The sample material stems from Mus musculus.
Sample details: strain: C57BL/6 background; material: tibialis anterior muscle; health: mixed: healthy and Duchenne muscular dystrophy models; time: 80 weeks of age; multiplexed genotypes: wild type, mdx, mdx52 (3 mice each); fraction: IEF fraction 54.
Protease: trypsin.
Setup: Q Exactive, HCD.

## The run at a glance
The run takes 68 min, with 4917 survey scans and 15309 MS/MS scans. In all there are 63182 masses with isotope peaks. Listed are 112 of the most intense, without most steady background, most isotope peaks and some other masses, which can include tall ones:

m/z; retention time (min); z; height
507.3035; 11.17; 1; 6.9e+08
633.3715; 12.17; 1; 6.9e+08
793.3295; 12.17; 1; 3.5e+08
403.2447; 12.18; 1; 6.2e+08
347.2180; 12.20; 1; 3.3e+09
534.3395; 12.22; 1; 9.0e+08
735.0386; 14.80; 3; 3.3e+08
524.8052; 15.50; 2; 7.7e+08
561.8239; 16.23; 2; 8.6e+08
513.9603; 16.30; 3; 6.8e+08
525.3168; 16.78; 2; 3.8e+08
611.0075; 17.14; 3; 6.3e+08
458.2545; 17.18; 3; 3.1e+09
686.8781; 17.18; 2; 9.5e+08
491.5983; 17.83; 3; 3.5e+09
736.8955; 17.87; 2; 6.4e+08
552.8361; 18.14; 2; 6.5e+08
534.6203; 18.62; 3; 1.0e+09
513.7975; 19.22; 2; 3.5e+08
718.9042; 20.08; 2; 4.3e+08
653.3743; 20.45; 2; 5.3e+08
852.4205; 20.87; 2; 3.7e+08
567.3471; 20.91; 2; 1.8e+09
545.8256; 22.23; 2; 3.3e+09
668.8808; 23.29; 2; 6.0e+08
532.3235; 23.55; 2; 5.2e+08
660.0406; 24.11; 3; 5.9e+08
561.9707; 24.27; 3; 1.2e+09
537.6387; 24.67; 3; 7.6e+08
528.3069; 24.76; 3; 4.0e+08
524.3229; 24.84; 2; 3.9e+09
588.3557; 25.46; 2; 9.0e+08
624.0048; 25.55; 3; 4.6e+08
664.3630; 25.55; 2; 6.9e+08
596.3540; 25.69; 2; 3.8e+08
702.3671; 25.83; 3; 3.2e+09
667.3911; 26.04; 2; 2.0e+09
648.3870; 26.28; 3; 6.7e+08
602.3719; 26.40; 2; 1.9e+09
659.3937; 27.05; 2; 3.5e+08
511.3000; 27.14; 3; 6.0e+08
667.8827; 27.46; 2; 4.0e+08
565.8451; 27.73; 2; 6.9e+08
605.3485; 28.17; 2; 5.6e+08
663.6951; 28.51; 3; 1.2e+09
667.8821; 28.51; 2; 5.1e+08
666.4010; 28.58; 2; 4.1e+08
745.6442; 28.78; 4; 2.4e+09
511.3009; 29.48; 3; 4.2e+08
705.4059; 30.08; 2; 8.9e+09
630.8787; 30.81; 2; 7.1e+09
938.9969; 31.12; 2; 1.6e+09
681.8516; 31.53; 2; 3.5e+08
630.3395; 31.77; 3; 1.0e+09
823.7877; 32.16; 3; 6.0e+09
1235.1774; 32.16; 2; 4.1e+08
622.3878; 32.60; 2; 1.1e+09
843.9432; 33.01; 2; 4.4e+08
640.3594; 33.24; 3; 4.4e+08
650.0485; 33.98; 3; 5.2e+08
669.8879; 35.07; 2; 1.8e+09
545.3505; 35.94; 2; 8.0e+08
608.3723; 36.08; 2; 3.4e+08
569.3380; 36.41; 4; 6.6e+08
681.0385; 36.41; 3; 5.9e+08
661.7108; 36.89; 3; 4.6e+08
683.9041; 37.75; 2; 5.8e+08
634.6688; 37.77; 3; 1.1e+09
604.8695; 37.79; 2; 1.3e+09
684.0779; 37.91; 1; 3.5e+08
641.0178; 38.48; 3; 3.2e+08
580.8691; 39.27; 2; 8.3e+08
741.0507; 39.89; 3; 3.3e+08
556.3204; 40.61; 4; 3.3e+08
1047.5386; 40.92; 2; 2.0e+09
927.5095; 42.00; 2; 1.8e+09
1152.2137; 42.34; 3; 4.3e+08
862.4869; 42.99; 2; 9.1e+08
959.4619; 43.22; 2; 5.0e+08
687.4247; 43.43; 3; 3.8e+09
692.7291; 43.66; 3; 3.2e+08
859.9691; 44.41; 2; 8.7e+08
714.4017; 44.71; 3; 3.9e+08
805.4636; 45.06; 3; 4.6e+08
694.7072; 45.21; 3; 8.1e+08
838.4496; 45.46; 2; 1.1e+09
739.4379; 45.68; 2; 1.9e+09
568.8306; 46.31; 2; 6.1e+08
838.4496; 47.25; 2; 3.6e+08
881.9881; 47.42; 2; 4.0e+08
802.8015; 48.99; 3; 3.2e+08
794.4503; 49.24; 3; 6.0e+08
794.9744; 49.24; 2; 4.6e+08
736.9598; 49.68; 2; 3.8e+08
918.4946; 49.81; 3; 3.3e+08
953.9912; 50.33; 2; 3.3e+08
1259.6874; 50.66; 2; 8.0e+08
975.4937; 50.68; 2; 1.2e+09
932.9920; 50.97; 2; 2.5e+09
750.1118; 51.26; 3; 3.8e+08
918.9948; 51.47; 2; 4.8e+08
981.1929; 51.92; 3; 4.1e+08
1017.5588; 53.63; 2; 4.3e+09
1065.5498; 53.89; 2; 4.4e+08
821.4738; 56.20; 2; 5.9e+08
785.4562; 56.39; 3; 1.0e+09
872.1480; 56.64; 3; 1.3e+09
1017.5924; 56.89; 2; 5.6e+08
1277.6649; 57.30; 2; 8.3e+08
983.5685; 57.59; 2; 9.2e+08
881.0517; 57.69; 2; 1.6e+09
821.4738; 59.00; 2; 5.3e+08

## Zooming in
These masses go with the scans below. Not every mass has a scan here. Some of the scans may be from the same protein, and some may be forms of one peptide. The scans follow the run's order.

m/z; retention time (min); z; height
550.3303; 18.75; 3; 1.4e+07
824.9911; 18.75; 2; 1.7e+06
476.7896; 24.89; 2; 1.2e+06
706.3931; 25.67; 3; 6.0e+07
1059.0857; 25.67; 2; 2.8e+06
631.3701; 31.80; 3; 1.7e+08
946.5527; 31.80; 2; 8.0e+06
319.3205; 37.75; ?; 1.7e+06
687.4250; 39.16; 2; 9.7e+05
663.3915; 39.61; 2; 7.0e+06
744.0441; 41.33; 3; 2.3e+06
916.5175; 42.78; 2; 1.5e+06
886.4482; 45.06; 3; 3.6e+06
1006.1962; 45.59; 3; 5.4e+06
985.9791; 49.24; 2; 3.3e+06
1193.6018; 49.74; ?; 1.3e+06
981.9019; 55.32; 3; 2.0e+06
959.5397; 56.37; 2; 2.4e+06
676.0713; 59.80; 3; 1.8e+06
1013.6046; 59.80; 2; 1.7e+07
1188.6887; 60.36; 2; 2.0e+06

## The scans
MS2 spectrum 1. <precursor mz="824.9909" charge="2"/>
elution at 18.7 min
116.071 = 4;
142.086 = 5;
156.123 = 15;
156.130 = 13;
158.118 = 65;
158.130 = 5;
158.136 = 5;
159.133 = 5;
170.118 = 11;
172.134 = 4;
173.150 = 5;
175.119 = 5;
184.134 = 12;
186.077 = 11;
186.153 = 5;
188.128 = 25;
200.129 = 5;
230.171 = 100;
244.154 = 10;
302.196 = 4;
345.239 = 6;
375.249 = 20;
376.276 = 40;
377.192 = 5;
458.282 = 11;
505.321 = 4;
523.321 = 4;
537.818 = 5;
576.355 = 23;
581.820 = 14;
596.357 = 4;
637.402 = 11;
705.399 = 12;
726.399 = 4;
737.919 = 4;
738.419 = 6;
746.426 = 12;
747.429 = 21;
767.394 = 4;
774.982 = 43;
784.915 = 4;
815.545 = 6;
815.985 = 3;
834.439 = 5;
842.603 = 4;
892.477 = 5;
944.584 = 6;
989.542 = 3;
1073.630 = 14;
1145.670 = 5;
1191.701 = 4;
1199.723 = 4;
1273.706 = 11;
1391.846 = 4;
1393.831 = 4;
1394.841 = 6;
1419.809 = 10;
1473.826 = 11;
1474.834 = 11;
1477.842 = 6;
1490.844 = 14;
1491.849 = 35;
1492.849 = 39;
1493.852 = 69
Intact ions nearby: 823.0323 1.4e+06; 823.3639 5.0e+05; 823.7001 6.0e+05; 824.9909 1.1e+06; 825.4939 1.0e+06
Fragment assignments:
376.276: y1 +K[TMT6plex]
505.321: y2 +E
576.355: y3 +A
705.399: y4 +E
834.439: y5 +E
1191.701: y6 +K[TMT6plex]
596.357: y6++
458.282: b1 +[TMT6plex]-K[Succinyl]
815.545: b2 +K[TMT6plex]
944.584: b3 +E
1073.630: b4 +E
1273.706: b6 +AE
815.985: precursor-H2O++
230.171: intact tag
Match: [TMT6plex]-K[Succinyl]K[TMT6plex]EEAEK[TMT6plex] (90%)

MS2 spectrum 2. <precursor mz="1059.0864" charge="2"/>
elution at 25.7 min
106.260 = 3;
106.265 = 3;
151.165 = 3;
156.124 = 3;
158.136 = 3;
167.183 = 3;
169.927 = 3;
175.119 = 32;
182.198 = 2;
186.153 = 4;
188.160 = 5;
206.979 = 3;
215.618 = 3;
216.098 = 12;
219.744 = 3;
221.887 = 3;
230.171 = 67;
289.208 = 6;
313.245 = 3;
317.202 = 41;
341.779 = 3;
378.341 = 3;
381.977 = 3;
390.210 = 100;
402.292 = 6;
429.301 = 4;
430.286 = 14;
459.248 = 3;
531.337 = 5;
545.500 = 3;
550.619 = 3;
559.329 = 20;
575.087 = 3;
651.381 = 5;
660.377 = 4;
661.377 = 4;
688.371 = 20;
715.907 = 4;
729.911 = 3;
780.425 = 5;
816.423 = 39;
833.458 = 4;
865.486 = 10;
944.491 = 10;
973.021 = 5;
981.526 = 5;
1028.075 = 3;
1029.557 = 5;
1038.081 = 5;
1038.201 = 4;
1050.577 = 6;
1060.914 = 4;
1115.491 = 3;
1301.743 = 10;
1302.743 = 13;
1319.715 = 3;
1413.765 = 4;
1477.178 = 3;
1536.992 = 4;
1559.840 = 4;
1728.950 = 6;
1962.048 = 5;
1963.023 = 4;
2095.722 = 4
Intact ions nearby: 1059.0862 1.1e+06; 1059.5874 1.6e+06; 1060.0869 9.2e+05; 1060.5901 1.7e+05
Fragment assignments:
175.119: y1 +R
390.210: y3 +SQ
317.202: b1 +[TMT6plex]-S
430.286: b2 +I
559.329: b3 +E
688.371: b4 +E
816.423: b5 +Q
944.491: b6 +Q
1301.743: b7 +K[TMT6plex]
651.381: b7++
289.208: a1
402.292: a2
531.337: a3
660.377: a4
1050.577: precursor-NH3++
216.098: int(SQ)
230.171: intact tag
1302.743: b7 M+1
Match: [TMT6plex]-SIEEQQK[TMT6plex]PLTDSQR (99%)

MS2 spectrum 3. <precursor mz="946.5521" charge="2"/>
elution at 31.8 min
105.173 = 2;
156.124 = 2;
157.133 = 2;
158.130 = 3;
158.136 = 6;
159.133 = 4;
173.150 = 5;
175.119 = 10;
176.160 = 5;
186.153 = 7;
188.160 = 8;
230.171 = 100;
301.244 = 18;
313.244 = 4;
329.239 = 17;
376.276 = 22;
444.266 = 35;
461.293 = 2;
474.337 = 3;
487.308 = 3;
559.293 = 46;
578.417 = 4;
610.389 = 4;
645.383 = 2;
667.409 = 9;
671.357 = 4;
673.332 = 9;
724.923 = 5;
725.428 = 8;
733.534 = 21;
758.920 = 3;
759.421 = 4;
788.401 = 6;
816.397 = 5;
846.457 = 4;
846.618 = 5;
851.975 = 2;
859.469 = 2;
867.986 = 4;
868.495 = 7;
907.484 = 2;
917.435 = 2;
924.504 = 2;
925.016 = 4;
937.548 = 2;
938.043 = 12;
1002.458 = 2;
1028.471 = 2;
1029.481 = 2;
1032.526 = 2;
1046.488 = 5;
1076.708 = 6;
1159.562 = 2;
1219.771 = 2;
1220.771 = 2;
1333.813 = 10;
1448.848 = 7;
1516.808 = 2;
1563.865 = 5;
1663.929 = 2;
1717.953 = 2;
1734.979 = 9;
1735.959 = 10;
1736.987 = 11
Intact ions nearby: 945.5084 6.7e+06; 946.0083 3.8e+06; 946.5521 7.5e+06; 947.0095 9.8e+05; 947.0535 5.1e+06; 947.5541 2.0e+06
Fragment assignments:
376.276: y1 +K[TMT6plex]
733.534: y2 +K[TMT6plex]
846.618: y3 +I
1076.708: y5 +ET
1219.771: y6 +E[Methyl]
610.389: y6++
1333.813: y7 +N
667.409: y7++
1448.848: y8 +D
724.923: y8++
1563.865: y9 +D
329.239: b1 +[TMT6plex]-V
444.266: b2 +D
559.293: b3 +D
673.332: b4 +N
816.397: b5 +E[Methyl]
1046.488: b7 +ET
1159.562: b8 +I
758.920: b9++ +K[TMT6plex]
1028.471: b7-H2O
301.244: a1
788.401: a5
937.548: precursor-H2O++
938.043: precursor-NH3++
230.171: intact tag
725.428: y8++ M+1
759.421: b9++ M+1
1029.481: b7-H2O M+1
1220.771: y6 M+1
Match: [TMT6plex]-VDDNE[Methyl]ETIK[TMT6plex]K[TMT6plex] (90%)

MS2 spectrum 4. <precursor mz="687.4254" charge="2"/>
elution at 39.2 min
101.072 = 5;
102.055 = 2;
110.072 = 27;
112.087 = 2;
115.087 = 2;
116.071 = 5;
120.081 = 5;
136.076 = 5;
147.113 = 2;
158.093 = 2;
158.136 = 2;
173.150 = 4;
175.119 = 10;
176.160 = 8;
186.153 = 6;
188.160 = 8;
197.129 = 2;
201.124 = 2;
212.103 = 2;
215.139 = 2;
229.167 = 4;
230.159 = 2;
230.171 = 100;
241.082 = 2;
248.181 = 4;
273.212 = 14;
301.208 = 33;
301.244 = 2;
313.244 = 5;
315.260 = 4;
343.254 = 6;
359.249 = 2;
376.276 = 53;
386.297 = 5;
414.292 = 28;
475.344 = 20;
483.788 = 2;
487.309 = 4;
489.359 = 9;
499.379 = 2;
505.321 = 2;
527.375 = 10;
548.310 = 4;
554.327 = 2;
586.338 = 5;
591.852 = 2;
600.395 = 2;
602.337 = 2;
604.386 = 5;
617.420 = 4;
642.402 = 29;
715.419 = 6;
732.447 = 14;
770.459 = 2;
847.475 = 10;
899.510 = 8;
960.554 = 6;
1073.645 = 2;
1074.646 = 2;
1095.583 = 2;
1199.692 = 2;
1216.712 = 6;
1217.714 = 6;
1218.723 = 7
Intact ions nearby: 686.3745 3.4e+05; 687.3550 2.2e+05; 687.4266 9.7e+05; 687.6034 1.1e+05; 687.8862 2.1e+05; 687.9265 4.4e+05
Fragment assignments:
376.276: y1 +K[TMT6plex]
475.344: y2 +V
604.386: y3 +E
732.447: y4 +Q
847.475: y5 +D
960.554: y6 +I
1073.645: y7 +L
301.208: b1 +[TMT6plex]-A
414.292: b2 +L
527.375: b3 +I
642.402: b4 +D
770.459: b5 +Q
899.510: b6 +E
359.249: y1-NH3
715.419: y4-NH3
273.212: a1
386.297: a2
499.379: a3
101.072: Imm-Q
102.055: Imm-E
230.171: intact tag
1074.646: y7 M+1
Match: [TMT6plex]-ALIDQEVK[TMT6plex] (99%)

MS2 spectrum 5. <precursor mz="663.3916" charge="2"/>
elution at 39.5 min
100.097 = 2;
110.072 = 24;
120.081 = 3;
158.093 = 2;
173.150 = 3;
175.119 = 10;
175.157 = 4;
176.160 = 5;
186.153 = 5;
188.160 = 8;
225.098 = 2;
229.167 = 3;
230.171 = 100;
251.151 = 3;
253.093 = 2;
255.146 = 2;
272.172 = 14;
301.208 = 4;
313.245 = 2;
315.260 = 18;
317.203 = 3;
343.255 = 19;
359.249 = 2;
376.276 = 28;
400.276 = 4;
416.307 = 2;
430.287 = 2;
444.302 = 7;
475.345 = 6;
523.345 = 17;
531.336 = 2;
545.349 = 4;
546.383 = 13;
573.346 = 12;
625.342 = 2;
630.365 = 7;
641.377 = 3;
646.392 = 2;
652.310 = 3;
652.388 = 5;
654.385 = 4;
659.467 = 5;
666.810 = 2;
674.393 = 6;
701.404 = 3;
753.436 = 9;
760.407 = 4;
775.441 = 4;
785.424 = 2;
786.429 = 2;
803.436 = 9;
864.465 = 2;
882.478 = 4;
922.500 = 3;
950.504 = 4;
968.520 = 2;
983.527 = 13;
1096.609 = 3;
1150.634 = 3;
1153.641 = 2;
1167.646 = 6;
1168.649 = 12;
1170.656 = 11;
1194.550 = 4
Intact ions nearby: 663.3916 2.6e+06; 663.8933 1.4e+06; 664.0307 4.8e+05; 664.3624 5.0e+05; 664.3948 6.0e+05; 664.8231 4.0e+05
Fragment assignments:
376.276: y1 +K[TMT6plex]
523.345: y2 +F
652.388: y3 +E
753.436: y4 +T
882.478: y5 +E
983.527: y6 +T
343.255: b1 +[TMT6plex]-L
444.302: b2 +T
573.346: b3 +E
674.393: b4 +T
803.436: b5 +E
950.504: b6 +F
359.249: y1-NH3
864.465: y5-H2O
785.424: b5-H2O
315.260: a1
416.307: a2
545.349: a3
775.441: a5
654.385: precursor-H2O++
120.081: Imm-F
230.171: intact tag
Match: [TMT6plex]-LTETEFK[TMT6plex] (99%)

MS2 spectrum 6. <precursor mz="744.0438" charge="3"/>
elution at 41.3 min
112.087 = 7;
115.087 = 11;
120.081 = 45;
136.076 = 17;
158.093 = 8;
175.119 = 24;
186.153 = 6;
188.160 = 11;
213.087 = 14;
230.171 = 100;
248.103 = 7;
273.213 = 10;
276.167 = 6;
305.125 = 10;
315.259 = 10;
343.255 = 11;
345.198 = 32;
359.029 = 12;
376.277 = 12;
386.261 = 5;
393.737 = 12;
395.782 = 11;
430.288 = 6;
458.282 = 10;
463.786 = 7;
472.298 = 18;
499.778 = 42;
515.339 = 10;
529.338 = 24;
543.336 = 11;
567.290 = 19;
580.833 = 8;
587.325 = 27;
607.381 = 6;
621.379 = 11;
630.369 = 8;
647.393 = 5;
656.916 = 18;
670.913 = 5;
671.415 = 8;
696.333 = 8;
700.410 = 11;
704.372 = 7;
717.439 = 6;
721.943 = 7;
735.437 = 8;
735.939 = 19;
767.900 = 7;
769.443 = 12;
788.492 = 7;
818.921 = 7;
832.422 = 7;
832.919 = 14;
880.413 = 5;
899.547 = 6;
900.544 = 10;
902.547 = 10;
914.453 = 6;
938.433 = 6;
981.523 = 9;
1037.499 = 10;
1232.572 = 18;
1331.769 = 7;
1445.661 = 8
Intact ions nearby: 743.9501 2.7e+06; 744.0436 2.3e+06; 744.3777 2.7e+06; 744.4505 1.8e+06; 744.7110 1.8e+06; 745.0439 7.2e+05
Fragment assignments:
175.119: y1 +R
276.167: y2 +T
567.290: y4 +YQ
696.333: y5 +E
938.433: y7 +NQ
1232.572: y9 +FF
343.255: b1 +[TMT6plex]-L
472.298: b2 +E
543.336: b3 +A
630.369: b4 +S
393.737: b5++ +R
499.778: b7++ +PD
767.900: b11++
832.422: b12++ +E
158.093: y1-NH3
769.443: b5-NH3
981.523: b7-NH3
315.259: a1
515.339: a3
112.087: Imm-R-NH3
120.081: Imm-F
136.076: Imm-Y
230.171: intact tag
Match: [TMT6plex]-LEASRPDFFNQEYQTR (99%)

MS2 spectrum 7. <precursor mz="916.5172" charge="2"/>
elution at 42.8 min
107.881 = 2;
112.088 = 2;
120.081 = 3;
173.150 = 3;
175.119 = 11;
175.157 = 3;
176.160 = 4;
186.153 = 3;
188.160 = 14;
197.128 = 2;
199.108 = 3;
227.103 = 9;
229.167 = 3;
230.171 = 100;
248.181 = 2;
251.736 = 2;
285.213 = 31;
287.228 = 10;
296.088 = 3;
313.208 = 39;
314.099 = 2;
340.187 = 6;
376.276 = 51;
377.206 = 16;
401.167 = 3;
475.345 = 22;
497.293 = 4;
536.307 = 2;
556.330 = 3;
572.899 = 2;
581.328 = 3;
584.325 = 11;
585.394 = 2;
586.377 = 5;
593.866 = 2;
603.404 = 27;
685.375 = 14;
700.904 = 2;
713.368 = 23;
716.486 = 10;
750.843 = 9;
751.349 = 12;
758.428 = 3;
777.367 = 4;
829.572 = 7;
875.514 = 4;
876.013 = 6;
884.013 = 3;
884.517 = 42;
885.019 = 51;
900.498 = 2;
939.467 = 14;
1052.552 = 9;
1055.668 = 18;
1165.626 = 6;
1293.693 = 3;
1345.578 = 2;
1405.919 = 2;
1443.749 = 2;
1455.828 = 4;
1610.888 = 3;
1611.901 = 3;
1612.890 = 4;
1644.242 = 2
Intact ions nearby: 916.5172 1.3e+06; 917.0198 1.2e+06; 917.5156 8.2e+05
Fragment assignments:
376.276: y1 +K[TMT6plex]
475.345: y2 +V
603.404: y3 +Q
716.486: y4 +I
829.572: y5 +L
1055.668: y7 +PE
1455.828: y11
377.206: b1 +[TMT6plex]-M[Oxidation]
777.367: b5
585.394: y3-H2O
586.377: y3-NH3
497.293: b3-CH4SO
584.325: b4-CH4SO
713.368: b5-CH4SO
939.467: b7-CH4SO
1052.552: b8-CH4SO
1165.626: b9-CH4SO
1293.693: b10-CH4SO
884.517: precursor-CH4SO++
340.187: int(PEL)
401.167: int(PSSE)
581.328: int(PELIQ)
230.171: intact tag
885.019: precursor-CH4SO++ M+1
Match: [TMT6plex]-M[Oxidation]PSSEPELIQVK[TMT6plex] (99%)

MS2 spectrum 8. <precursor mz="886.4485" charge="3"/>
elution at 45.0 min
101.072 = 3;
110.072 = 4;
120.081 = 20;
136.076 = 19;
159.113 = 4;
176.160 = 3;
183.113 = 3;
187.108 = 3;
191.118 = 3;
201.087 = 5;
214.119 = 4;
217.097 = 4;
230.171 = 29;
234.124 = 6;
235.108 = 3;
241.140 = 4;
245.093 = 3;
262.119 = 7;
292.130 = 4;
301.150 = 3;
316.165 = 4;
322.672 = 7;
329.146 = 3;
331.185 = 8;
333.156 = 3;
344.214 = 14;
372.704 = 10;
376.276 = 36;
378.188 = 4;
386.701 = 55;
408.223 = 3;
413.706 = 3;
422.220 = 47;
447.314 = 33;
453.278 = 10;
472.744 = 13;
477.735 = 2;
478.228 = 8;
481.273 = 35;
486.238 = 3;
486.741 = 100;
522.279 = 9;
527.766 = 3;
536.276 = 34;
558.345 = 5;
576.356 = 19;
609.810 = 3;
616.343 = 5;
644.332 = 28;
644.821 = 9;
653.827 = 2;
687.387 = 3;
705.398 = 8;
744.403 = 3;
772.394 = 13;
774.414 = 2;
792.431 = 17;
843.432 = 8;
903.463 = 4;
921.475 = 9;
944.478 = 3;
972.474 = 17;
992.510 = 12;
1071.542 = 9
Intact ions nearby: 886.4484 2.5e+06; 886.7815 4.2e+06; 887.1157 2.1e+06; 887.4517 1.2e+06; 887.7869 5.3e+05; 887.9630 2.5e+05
Fragment assignments:
376.276: y1 +K[TMT6plex]
447.314: y2 +A
576.356: y3 +E
705.398: y4 +E
792.431: y5 +S
921.475: y6 +E
992.510: y7 +A
344.214: b1 +[TMT6plex]-N
481.273: b2 +H
241.140: b2++
644.332: b3 +Y
322.672: b3++
772.394: b4 +Q
386.701: b4++
843.432: b5 +A
422.220: b5++
972.474: b6 +E
486.741: b6++
1071.542: b7 +V
536.276: b7++
609.810: b8++ +F
558.345: y3-H2O
687.387: y4-H2O
774.414: y5-H2O
903.463: y6-H2O
378.188: b4-NH3++
413.706: b5-NH3++
477.735: b6-H2O++
478.228: b6-NH3++
527.766: b7-NH3++
453.278: a2
616.343: a3
744.403: a4
944.478: a6
159.113: int(SV-CO)
187.108: int(SV)
201.087: int(AE)
214.119: int(VN)
217.097: int(FS-H2O)
234.124: int(NF-CO)
235.108: int(FS)
262.119: int(NF)
292.130: int(YQ)
301.150: int(SVN)
329.146: int(QAE)
333.156: int(NFA)
101.072: Imm-Q
110.072: Imm-H
120.081: Imm-F
136.076: Imm-Y
230.171: intact tag
Match: [TMT6plex]-NHYQAEVFSVNFAESEEAK[TMT6plex] (99%)

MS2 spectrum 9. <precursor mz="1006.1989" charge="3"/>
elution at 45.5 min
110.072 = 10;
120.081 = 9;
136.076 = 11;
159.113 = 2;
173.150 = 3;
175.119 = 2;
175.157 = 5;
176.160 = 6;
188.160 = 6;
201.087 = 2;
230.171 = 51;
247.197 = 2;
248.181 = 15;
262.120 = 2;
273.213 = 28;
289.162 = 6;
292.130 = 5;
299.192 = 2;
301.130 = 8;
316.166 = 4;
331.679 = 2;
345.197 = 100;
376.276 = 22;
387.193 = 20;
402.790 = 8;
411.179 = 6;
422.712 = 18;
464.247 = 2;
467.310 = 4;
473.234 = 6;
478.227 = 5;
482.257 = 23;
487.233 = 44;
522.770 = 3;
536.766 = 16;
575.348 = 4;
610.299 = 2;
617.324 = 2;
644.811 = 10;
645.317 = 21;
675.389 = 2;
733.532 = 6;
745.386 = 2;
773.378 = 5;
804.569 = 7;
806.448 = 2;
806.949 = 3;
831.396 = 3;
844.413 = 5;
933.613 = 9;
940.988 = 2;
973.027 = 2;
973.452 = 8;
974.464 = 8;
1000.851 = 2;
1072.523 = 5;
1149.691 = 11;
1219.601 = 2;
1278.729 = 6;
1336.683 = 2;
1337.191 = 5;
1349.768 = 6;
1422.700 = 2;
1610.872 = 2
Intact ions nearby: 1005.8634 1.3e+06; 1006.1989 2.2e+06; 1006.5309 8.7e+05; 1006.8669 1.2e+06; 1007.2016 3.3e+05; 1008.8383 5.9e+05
Fragment assignments:
376.276: y1 +K[TMT6plex]
733.532: y2 +K[TMT6plex]
804.569: y3 +A
402.790: y3++
933.613: y4 +E
467.310: y4++
1149.691: y6 +SE
575.348: y6++
1278.729: y7 +E
1349.768: y8 +A
675.389: y8++
1610.872: y10 +NF
345.197: b1 +[TMT6plex]-N[Deamidated]
482.257: b2 +H
645.317: b3 +Y
773.378: b4 +Q
387.193: b4++
844.413: b5 +A
422.712: b5++
973.452: b6 +E
487.233: b6++
1072.523: b7 +V
536.766: b7++
1219.601: b8 +F
610.299: b8++
464.247: b2-H2O
478.227: b6-H2O++
644.811: b9-H2O++
617.324: a3
745.386: a4
201.087: int(AE)
262.120: int(NF)
292.130: int(YQ)
301.130: int(HY)
110.072: Imm-H
120.081: Imm-F
136.076: Imm-Y
230.171: intact tag
Match: [TMT6plex]-N[Deamidated]HYQAEVFSVNFAESEEAK[TMT6plex]K[TMT6plex] as its M+1 isotope (85%); alternatively anything else (15%)

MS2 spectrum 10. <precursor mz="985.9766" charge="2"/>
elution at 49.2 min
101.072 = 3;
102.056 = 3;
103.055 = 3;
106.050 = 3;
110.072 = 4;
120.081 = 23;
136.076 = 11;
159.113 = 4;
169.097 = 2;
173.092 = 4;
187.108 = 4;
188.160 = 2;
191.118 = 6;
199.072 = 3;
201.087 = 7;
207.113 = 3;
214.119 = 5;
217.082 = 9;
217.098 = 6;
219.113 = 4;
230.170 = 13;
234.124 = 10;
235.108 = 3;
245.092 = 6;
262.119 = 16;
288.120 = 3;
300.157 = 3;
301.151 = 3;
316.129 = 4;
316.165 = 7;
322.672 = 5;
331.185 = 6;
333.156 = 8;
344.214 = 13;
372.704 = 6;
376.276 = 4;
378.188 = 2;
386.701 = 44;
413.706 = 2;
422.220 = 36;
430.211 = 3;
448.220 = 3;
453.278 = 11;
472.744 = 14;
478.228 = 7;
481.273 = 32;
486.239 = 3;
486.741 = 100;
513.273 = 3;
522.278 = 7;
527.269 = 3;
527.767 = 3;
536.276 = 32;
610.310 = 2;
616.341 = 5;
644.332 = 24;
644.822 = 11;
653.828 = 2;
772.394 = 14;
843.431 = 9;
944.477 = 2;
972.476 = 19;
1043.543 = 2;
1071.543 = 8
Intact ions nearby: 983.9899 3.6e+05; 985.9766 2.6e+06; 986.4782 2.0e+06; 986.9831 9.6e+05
Compared with scan 8, this peptide measures about 686.39 Da lighter. Recurring here: scan 8's b1, b2, b3, b4, b5, b6, b7 and b7++. Moved by the same mass: scan 8's y5 to 106.050 (y1 here).
Fragment assignments:
106.050: y1 +S
344.214: b1 +[TMT6plex]-N
481.273: b2 +H
644.332: b3 +Y
772.394: b4 +Q
843.431: b5 +A
972.476: b6 +E
1071.543: b7 +V
536.276: b7++
217.082: y2-H2O
288.120: y3-H2O
527.269: b7-H2O++
527.767: b7-NH3++
453.278: a2
616.341: a3
944.477: a6
1043.543: a7
300.157: int(AEV)
301.151: int(SVN)
333.156: int(NFA)
448.220: int(FSVN)
101.072: Imm-Q
102.056: Imm-E
110.072: Imm-H
120.081: Imm-F
136.076: Imm-Y
230.170: intact tag
Match: [TMT6plex]-NHYQAEVFSVNFAES (99%)

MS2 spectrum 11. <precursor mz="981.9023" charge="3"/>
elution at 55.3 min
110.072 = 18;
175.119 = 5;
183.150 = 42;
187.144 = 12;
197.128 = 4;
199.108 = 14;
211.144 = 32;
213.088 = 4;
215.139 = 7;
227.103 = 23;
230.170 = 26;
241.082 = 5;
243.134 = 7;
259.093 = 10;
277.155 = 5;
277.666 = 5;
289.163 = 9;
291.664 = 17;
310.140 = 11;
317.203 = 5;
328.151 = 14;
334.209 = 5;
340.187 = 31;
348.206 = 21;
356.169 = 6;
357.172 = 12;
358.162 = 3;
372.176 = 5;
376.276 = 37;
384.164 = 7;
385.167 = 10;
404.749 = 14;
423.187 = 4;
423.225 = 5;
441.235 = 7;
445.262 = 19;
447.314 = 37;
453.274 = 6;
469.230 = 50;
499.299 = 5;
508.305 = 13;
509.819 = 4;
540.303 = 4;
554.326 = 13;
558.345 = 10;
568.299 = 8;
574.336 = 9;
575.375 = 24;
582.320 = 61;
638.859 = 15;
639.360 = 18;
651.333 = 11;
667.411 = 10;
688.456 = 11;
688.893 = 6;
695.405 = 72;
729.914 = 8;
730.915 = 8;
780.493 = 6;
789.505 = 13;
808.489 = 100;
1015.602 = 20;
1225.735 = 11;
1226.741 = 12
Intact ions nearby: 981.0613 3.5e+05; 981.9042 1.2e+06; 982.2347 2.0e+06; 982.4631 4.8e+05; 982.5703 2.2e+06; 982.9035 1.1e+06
Fragment assignments:
376.276: y1 +K[TMT6plex]
447.314: y2 +A
575.375: y3 +Q
688.456: y4 +L
789.505: y5 +T
1015.602: y7 +PE
508.305: y7++
1225.735: y9 +PL
317.203: b1 +[TMT6plex]-S
445.262: b2 +Q
582.320: b3 +H
291.664: b3++
695.405: b4 +I
348.206: b4++
808.489: b5 +I
404.749: b5++
453.274: b6++ +P
509.819: b7++ +L
574.336: b8++ +E
638.859: b9++ +E
558.345: y3-NH3
499.299: y7-H2O++
729.914: b11-H2O++
554.326: a3
667.411: a4
780.493: a5
183.150: int(IP-CO)
187.144: int(TL-CO)
197.128: int(TL-H2O)
199.108: int(EP-CO)
211.144: int(IP)
215.139: int(TL)
227.103: int(EP)
241.082: int(EE-H2O)
243.134: int(LE)
259.093: int(EE)
310.140: int(PET-H2O)
328.151: int(PET)
340.187: int(PLE)
358.162: int(EEV)
372.176: int(LEE)
441.235: int(TLEP)
469.230: int(PLEE)
568.299: int(PLEEV)
110.072: Imm-H
230.170: intact tag
639.360: b9++ M+1
1226.741: y9 M+1
Match: [TMT6plex]-SQHIIPLEEVTLEPLPETLQAK[TMT6plex] (99%)

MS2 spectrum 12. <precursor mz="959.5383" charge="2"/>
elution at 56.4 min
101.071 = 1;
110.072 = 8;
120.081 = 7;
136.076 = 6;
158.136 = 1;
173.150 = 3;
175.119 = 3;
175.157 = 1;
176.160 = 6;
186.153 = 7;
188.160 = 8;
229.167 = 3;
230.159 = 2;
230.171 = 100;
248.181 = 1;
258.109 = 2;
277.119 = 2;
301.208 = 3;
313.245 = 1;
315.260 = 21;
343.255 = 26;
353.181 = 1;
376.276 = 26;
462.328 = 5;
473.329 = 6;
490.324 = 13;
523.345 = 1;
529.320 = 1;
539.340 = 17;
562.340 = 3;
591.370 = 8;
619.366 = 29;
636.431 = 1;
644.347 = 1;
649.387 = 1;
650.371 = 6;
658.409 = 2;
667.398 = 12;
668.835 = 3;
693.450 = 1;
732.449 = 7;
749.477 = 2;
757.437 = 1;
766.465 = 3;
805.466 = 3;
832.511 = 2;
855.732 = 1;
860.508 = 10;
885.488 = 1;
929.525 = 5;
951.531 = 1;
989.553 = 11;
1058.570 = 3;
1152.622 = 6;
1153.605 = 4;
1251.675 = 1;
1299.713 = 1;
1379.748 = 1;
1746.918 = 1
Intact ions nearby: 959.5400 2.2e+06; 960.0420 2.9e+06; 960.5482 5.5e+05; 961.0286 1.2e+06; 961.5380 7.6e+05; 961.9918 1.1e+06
Fragment assignments:
376.276: y1 +K[TMT6plex]
539.340: y2 +Y
667.398: y3 +Q
766.465: y4 +V
929.525: y5 +Y
1058.570: y6 +E
1299.713: y8 +LQ
343.255: b1 +[TMT6plex]-I
490.324: b2 +F
619.366: b3 +E
732.449: b4 +L
860.508: b5 +Q
989.553: b6 +E
1152.622: b7 +Y
1251.675: b8 +V
1379.748: b9 +Q
649.387: y3-H2O
315.260: a1
462.328: a2
591.370: a3
832.511: a5
258.109: int(QE)
277.119: int(FE)
101.071: Imm-Q
120.081: Imm-F
136.076: Imm-Y
230.171: intact tag
Match: [TMT6plex]-IFELQEYVQYK[TMT6plex] (99%)

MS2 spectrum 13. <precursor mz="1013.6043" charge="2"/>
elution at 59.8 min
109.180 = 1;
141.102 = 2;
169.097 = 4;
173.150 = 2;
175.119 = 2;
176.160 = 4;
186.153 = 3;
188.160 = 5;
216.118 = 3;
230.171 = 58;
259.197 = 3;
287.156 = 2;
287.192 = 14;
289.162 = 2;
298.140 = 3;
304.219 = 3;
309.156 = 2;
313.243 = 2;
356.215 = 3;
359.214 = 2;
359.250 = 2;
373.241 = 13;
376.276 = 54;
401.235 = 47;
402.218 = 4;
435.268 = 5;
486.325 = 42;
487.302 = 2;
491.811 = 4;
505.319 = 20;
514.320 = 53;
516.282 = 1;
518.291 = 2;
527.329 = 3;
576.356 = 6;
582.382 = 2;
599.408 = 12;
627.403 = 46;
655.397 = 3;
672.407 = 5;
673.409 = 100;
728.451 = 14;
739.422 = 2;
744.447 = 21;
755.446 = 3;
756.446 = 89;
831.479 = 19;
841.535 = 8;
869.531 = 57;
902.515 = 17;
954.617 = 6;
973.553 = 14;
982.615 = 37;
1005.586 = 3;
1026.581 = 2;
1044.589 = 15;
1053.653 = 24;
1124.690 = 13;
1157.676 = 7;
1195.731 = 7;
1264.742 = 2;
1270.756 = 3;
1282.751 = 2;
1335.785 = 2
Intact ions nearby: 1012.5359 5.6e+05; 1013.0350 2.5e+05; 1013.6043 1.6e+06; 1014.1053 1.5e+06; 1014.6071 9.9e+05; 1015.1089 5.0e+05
Fragment assignments:
376.276: y1 +K[TMT6plex]
505.319: y2 +E
576.356: y3 +A
673.409: y4 +P
744.447: y5 +A
831.479: y6 +S
902.515: y7 +A
973.553: y8 +A
1044.589: y9 +A
1157.676: y10 +L
1270.756: y11 +L
287.192: b1 +[TMT6plex]-G
401.235: b2 +N
514.320: b3 +L
627.403: b4 +L
756.446: b5 +E
869.531: b6 +L
982.615: b7 +L
1053.653: b8 +A
1124.690: b9 +A
1195.731: b10 +A
1282.751: b11 +S
359.250: y1-NH3
655.397: y4-H2O
1026.581: y9-H2O
739.422: b5-NH3
1264.742: b11-H2O
1335.785: b12-H2O
259.197: a1
373.241: a2
486.325: a3
599.408: a4
728.451: a5
841.535: a6
954.617: a7
141.102: int(AP-CO)
169.097: int(AP)
298.140: int(PAE)
230.171: intact tag
Match: [TMT6plex]-GNLLELLAAASAPAEK[TMT6plex] (99%)

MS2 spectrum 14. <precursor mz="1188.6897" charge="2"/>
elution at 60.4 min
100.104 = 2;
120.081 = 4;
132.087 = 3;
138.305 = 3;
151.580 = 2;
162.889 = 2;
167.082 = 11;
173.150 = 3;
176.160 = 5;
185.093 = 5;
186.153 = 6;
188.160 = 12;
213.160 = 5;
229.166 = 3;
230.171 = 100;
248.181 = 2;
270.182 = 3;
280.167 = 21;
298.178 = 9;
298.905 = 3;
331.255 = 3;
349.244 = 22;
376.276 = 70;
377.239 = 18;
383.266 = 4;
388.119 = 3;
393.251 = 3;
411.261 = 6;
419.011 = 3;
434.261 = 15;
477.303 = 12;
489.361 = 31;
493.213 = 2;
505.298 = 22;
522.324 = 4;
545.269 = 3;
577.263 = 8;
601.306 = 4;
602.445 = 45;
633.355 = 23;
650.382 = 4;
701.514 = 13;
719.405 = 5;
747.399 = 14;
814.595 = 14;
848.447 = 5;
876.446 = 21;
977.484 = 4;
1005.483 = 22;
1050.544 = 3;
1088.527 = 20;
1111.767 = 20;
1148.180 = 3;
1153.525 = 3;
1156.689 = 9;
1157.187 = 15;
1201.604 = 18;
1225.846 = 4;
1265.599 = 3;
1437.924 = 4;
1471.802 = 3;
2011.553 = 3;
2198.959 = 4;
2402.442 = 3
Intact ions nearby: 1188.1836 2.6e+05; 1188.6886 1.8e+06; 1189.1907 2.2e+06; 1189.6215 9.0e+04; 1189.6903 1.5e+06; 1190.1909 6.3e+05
Fragment assignments:
376.276: y1 +K[TMT6plex]
489.361: y2 +L
602.445: y3 +L
701.514: y4 +V
814.595: y5 +L
1111.767: y8 +PSI
377.239: b1 +[TMT6plex]-F
434.261: b2 +G
505.298: b3 +A
633.355: b4 +Q
747.399: b5 +N
876.446: b6 +E
1005.483: b7 +E
1265.599: b9 +M[Oxidation]L
1088.527: b8-CH4SO
1201.604: b9-CH4SO
349.244: a1
477.303: a3
719.405: a5
848.447: a6
977.484: a7
1156.689: precursor-CH4SO++
167.082: int(PS-H2O)
185.093: int(PS)
213.160: int(LV)
280.167: int(LPS-H2O)
298.178: int(LPS)
411.261: int(LPSI)
120.081: Imm-F
230.171: intact tag
1157.187: precursor-CH4SO++ M+1
Match: [TMT6plex]-FGAQNEEM[Oxidation]LPSILVLLK[TMT6plex] (99%)

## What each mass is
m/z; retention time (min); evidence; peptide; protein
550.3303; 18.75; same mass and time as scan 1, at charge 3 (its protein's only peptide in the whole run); [TMT6plex]-K[Succinyl]K[TMT6plex]EEAEK[TMT6plex]; Mylk2 (or a close relative) (rests on one peptide)
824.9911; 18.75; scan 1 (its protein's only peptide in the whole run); [TMT6plex]-K[Succinyl]K[TMT6plex]EEAEK[TMT6plex]; Mylk2 (or a close relative) (rests on one peptide)
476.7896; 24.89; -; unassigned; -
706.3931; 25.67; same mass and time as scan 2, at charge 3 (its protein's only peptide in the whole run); [TMT6plex]-SIEEQQK[TMT6plex]PLTDSQR; Ago2 (rests on one peptide)
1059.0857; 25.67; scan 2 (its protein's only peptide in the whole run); [TMT6plex]-SIEEQQK[TMT6plex]PLTDSQR; Ago2 (rests on one peptide)
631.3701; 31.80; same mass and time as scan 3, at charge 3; [TMT6plex]-VDDNE[Methyl]ETIK[TMT6plex]K[TMT6plex]; Ak1
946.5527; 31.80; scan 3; [TMT6plex]-VDDNE[Methyl]ETIK[TMT6plex]K[TMT6plex]; Ak1
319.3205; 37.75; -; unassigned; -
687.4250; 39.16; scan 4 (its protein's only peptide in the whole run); [TMT6plex]-ALIDQEVK[TMT6plex]; Lypla1 (rests on one peptide)
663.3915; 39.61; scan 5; [TMT6plex]-LTETEFK[TMT6plex]; Mia2
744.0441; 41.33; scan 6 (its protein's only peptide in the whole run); [TMT6plex]-LEASRPDFFNQEYQTR; Ciao3 (rests on one peptide)
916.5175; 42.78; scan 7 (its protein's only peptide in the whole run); [TMT6plex]-M[Oxidation]PSSEPELIQVK[TMT6plex]; Slc1a5 (rests on one peptide)
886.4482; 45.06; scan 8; [TMT6plex]-NHYQAEVFSVNFAESEEAK[TMT6plex]; Serpina1a (or a close relative)
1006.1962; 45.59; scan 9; [TMT6plex]-N[Deamidated]HYQAEVFSVNFAESEEAK[TMT6plex]K[TMT6plex] as its M+1 isotope; Serpina1a (or a close relative)
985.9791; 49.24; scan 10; [TMT6plex]-NHYQAEVFSVNFAES; Serpina1a (or a close relative)
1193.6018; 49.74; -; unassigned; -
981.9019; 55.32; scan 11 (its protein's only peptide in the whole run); [TMT6plex]-SQHIIPLEEVTLEPLPETLQAK[TMT6plex]; Plekhf1 (rests on one peptide)
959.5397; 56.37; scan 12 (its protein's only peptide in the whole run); [TMT6plex]-IFELQEYVQYK[TMT6plex]; Asb15 (rests on one peptide)
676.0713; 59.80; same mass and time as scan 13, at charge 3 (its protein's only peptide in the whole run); [TMT6plex]-GNLLELLAAASAPAEK[TMT6plex]; Vwa1 (rests on one peptide)
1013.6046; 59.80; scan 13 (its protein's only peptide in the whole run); [TMT6plex]-GNLLELLAAASAPAEK[TMT6plex]; Vwa1 (rests on one peptide)
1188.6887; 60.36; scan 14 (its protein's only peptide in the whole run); [TMT6plex]-FGAQNEEM[Oxidation]LPSILVLLK[TMT6plex]; Copg1 (rests on one peptide)

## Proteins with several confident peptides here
- Scans 8, 9 and 10: 3 peptides of Alpha-1-antitrypsin 1-1 (Serpina1a, P07758). These scans cover residues 154-173 of its 413 residues. Each could also come from a close relative.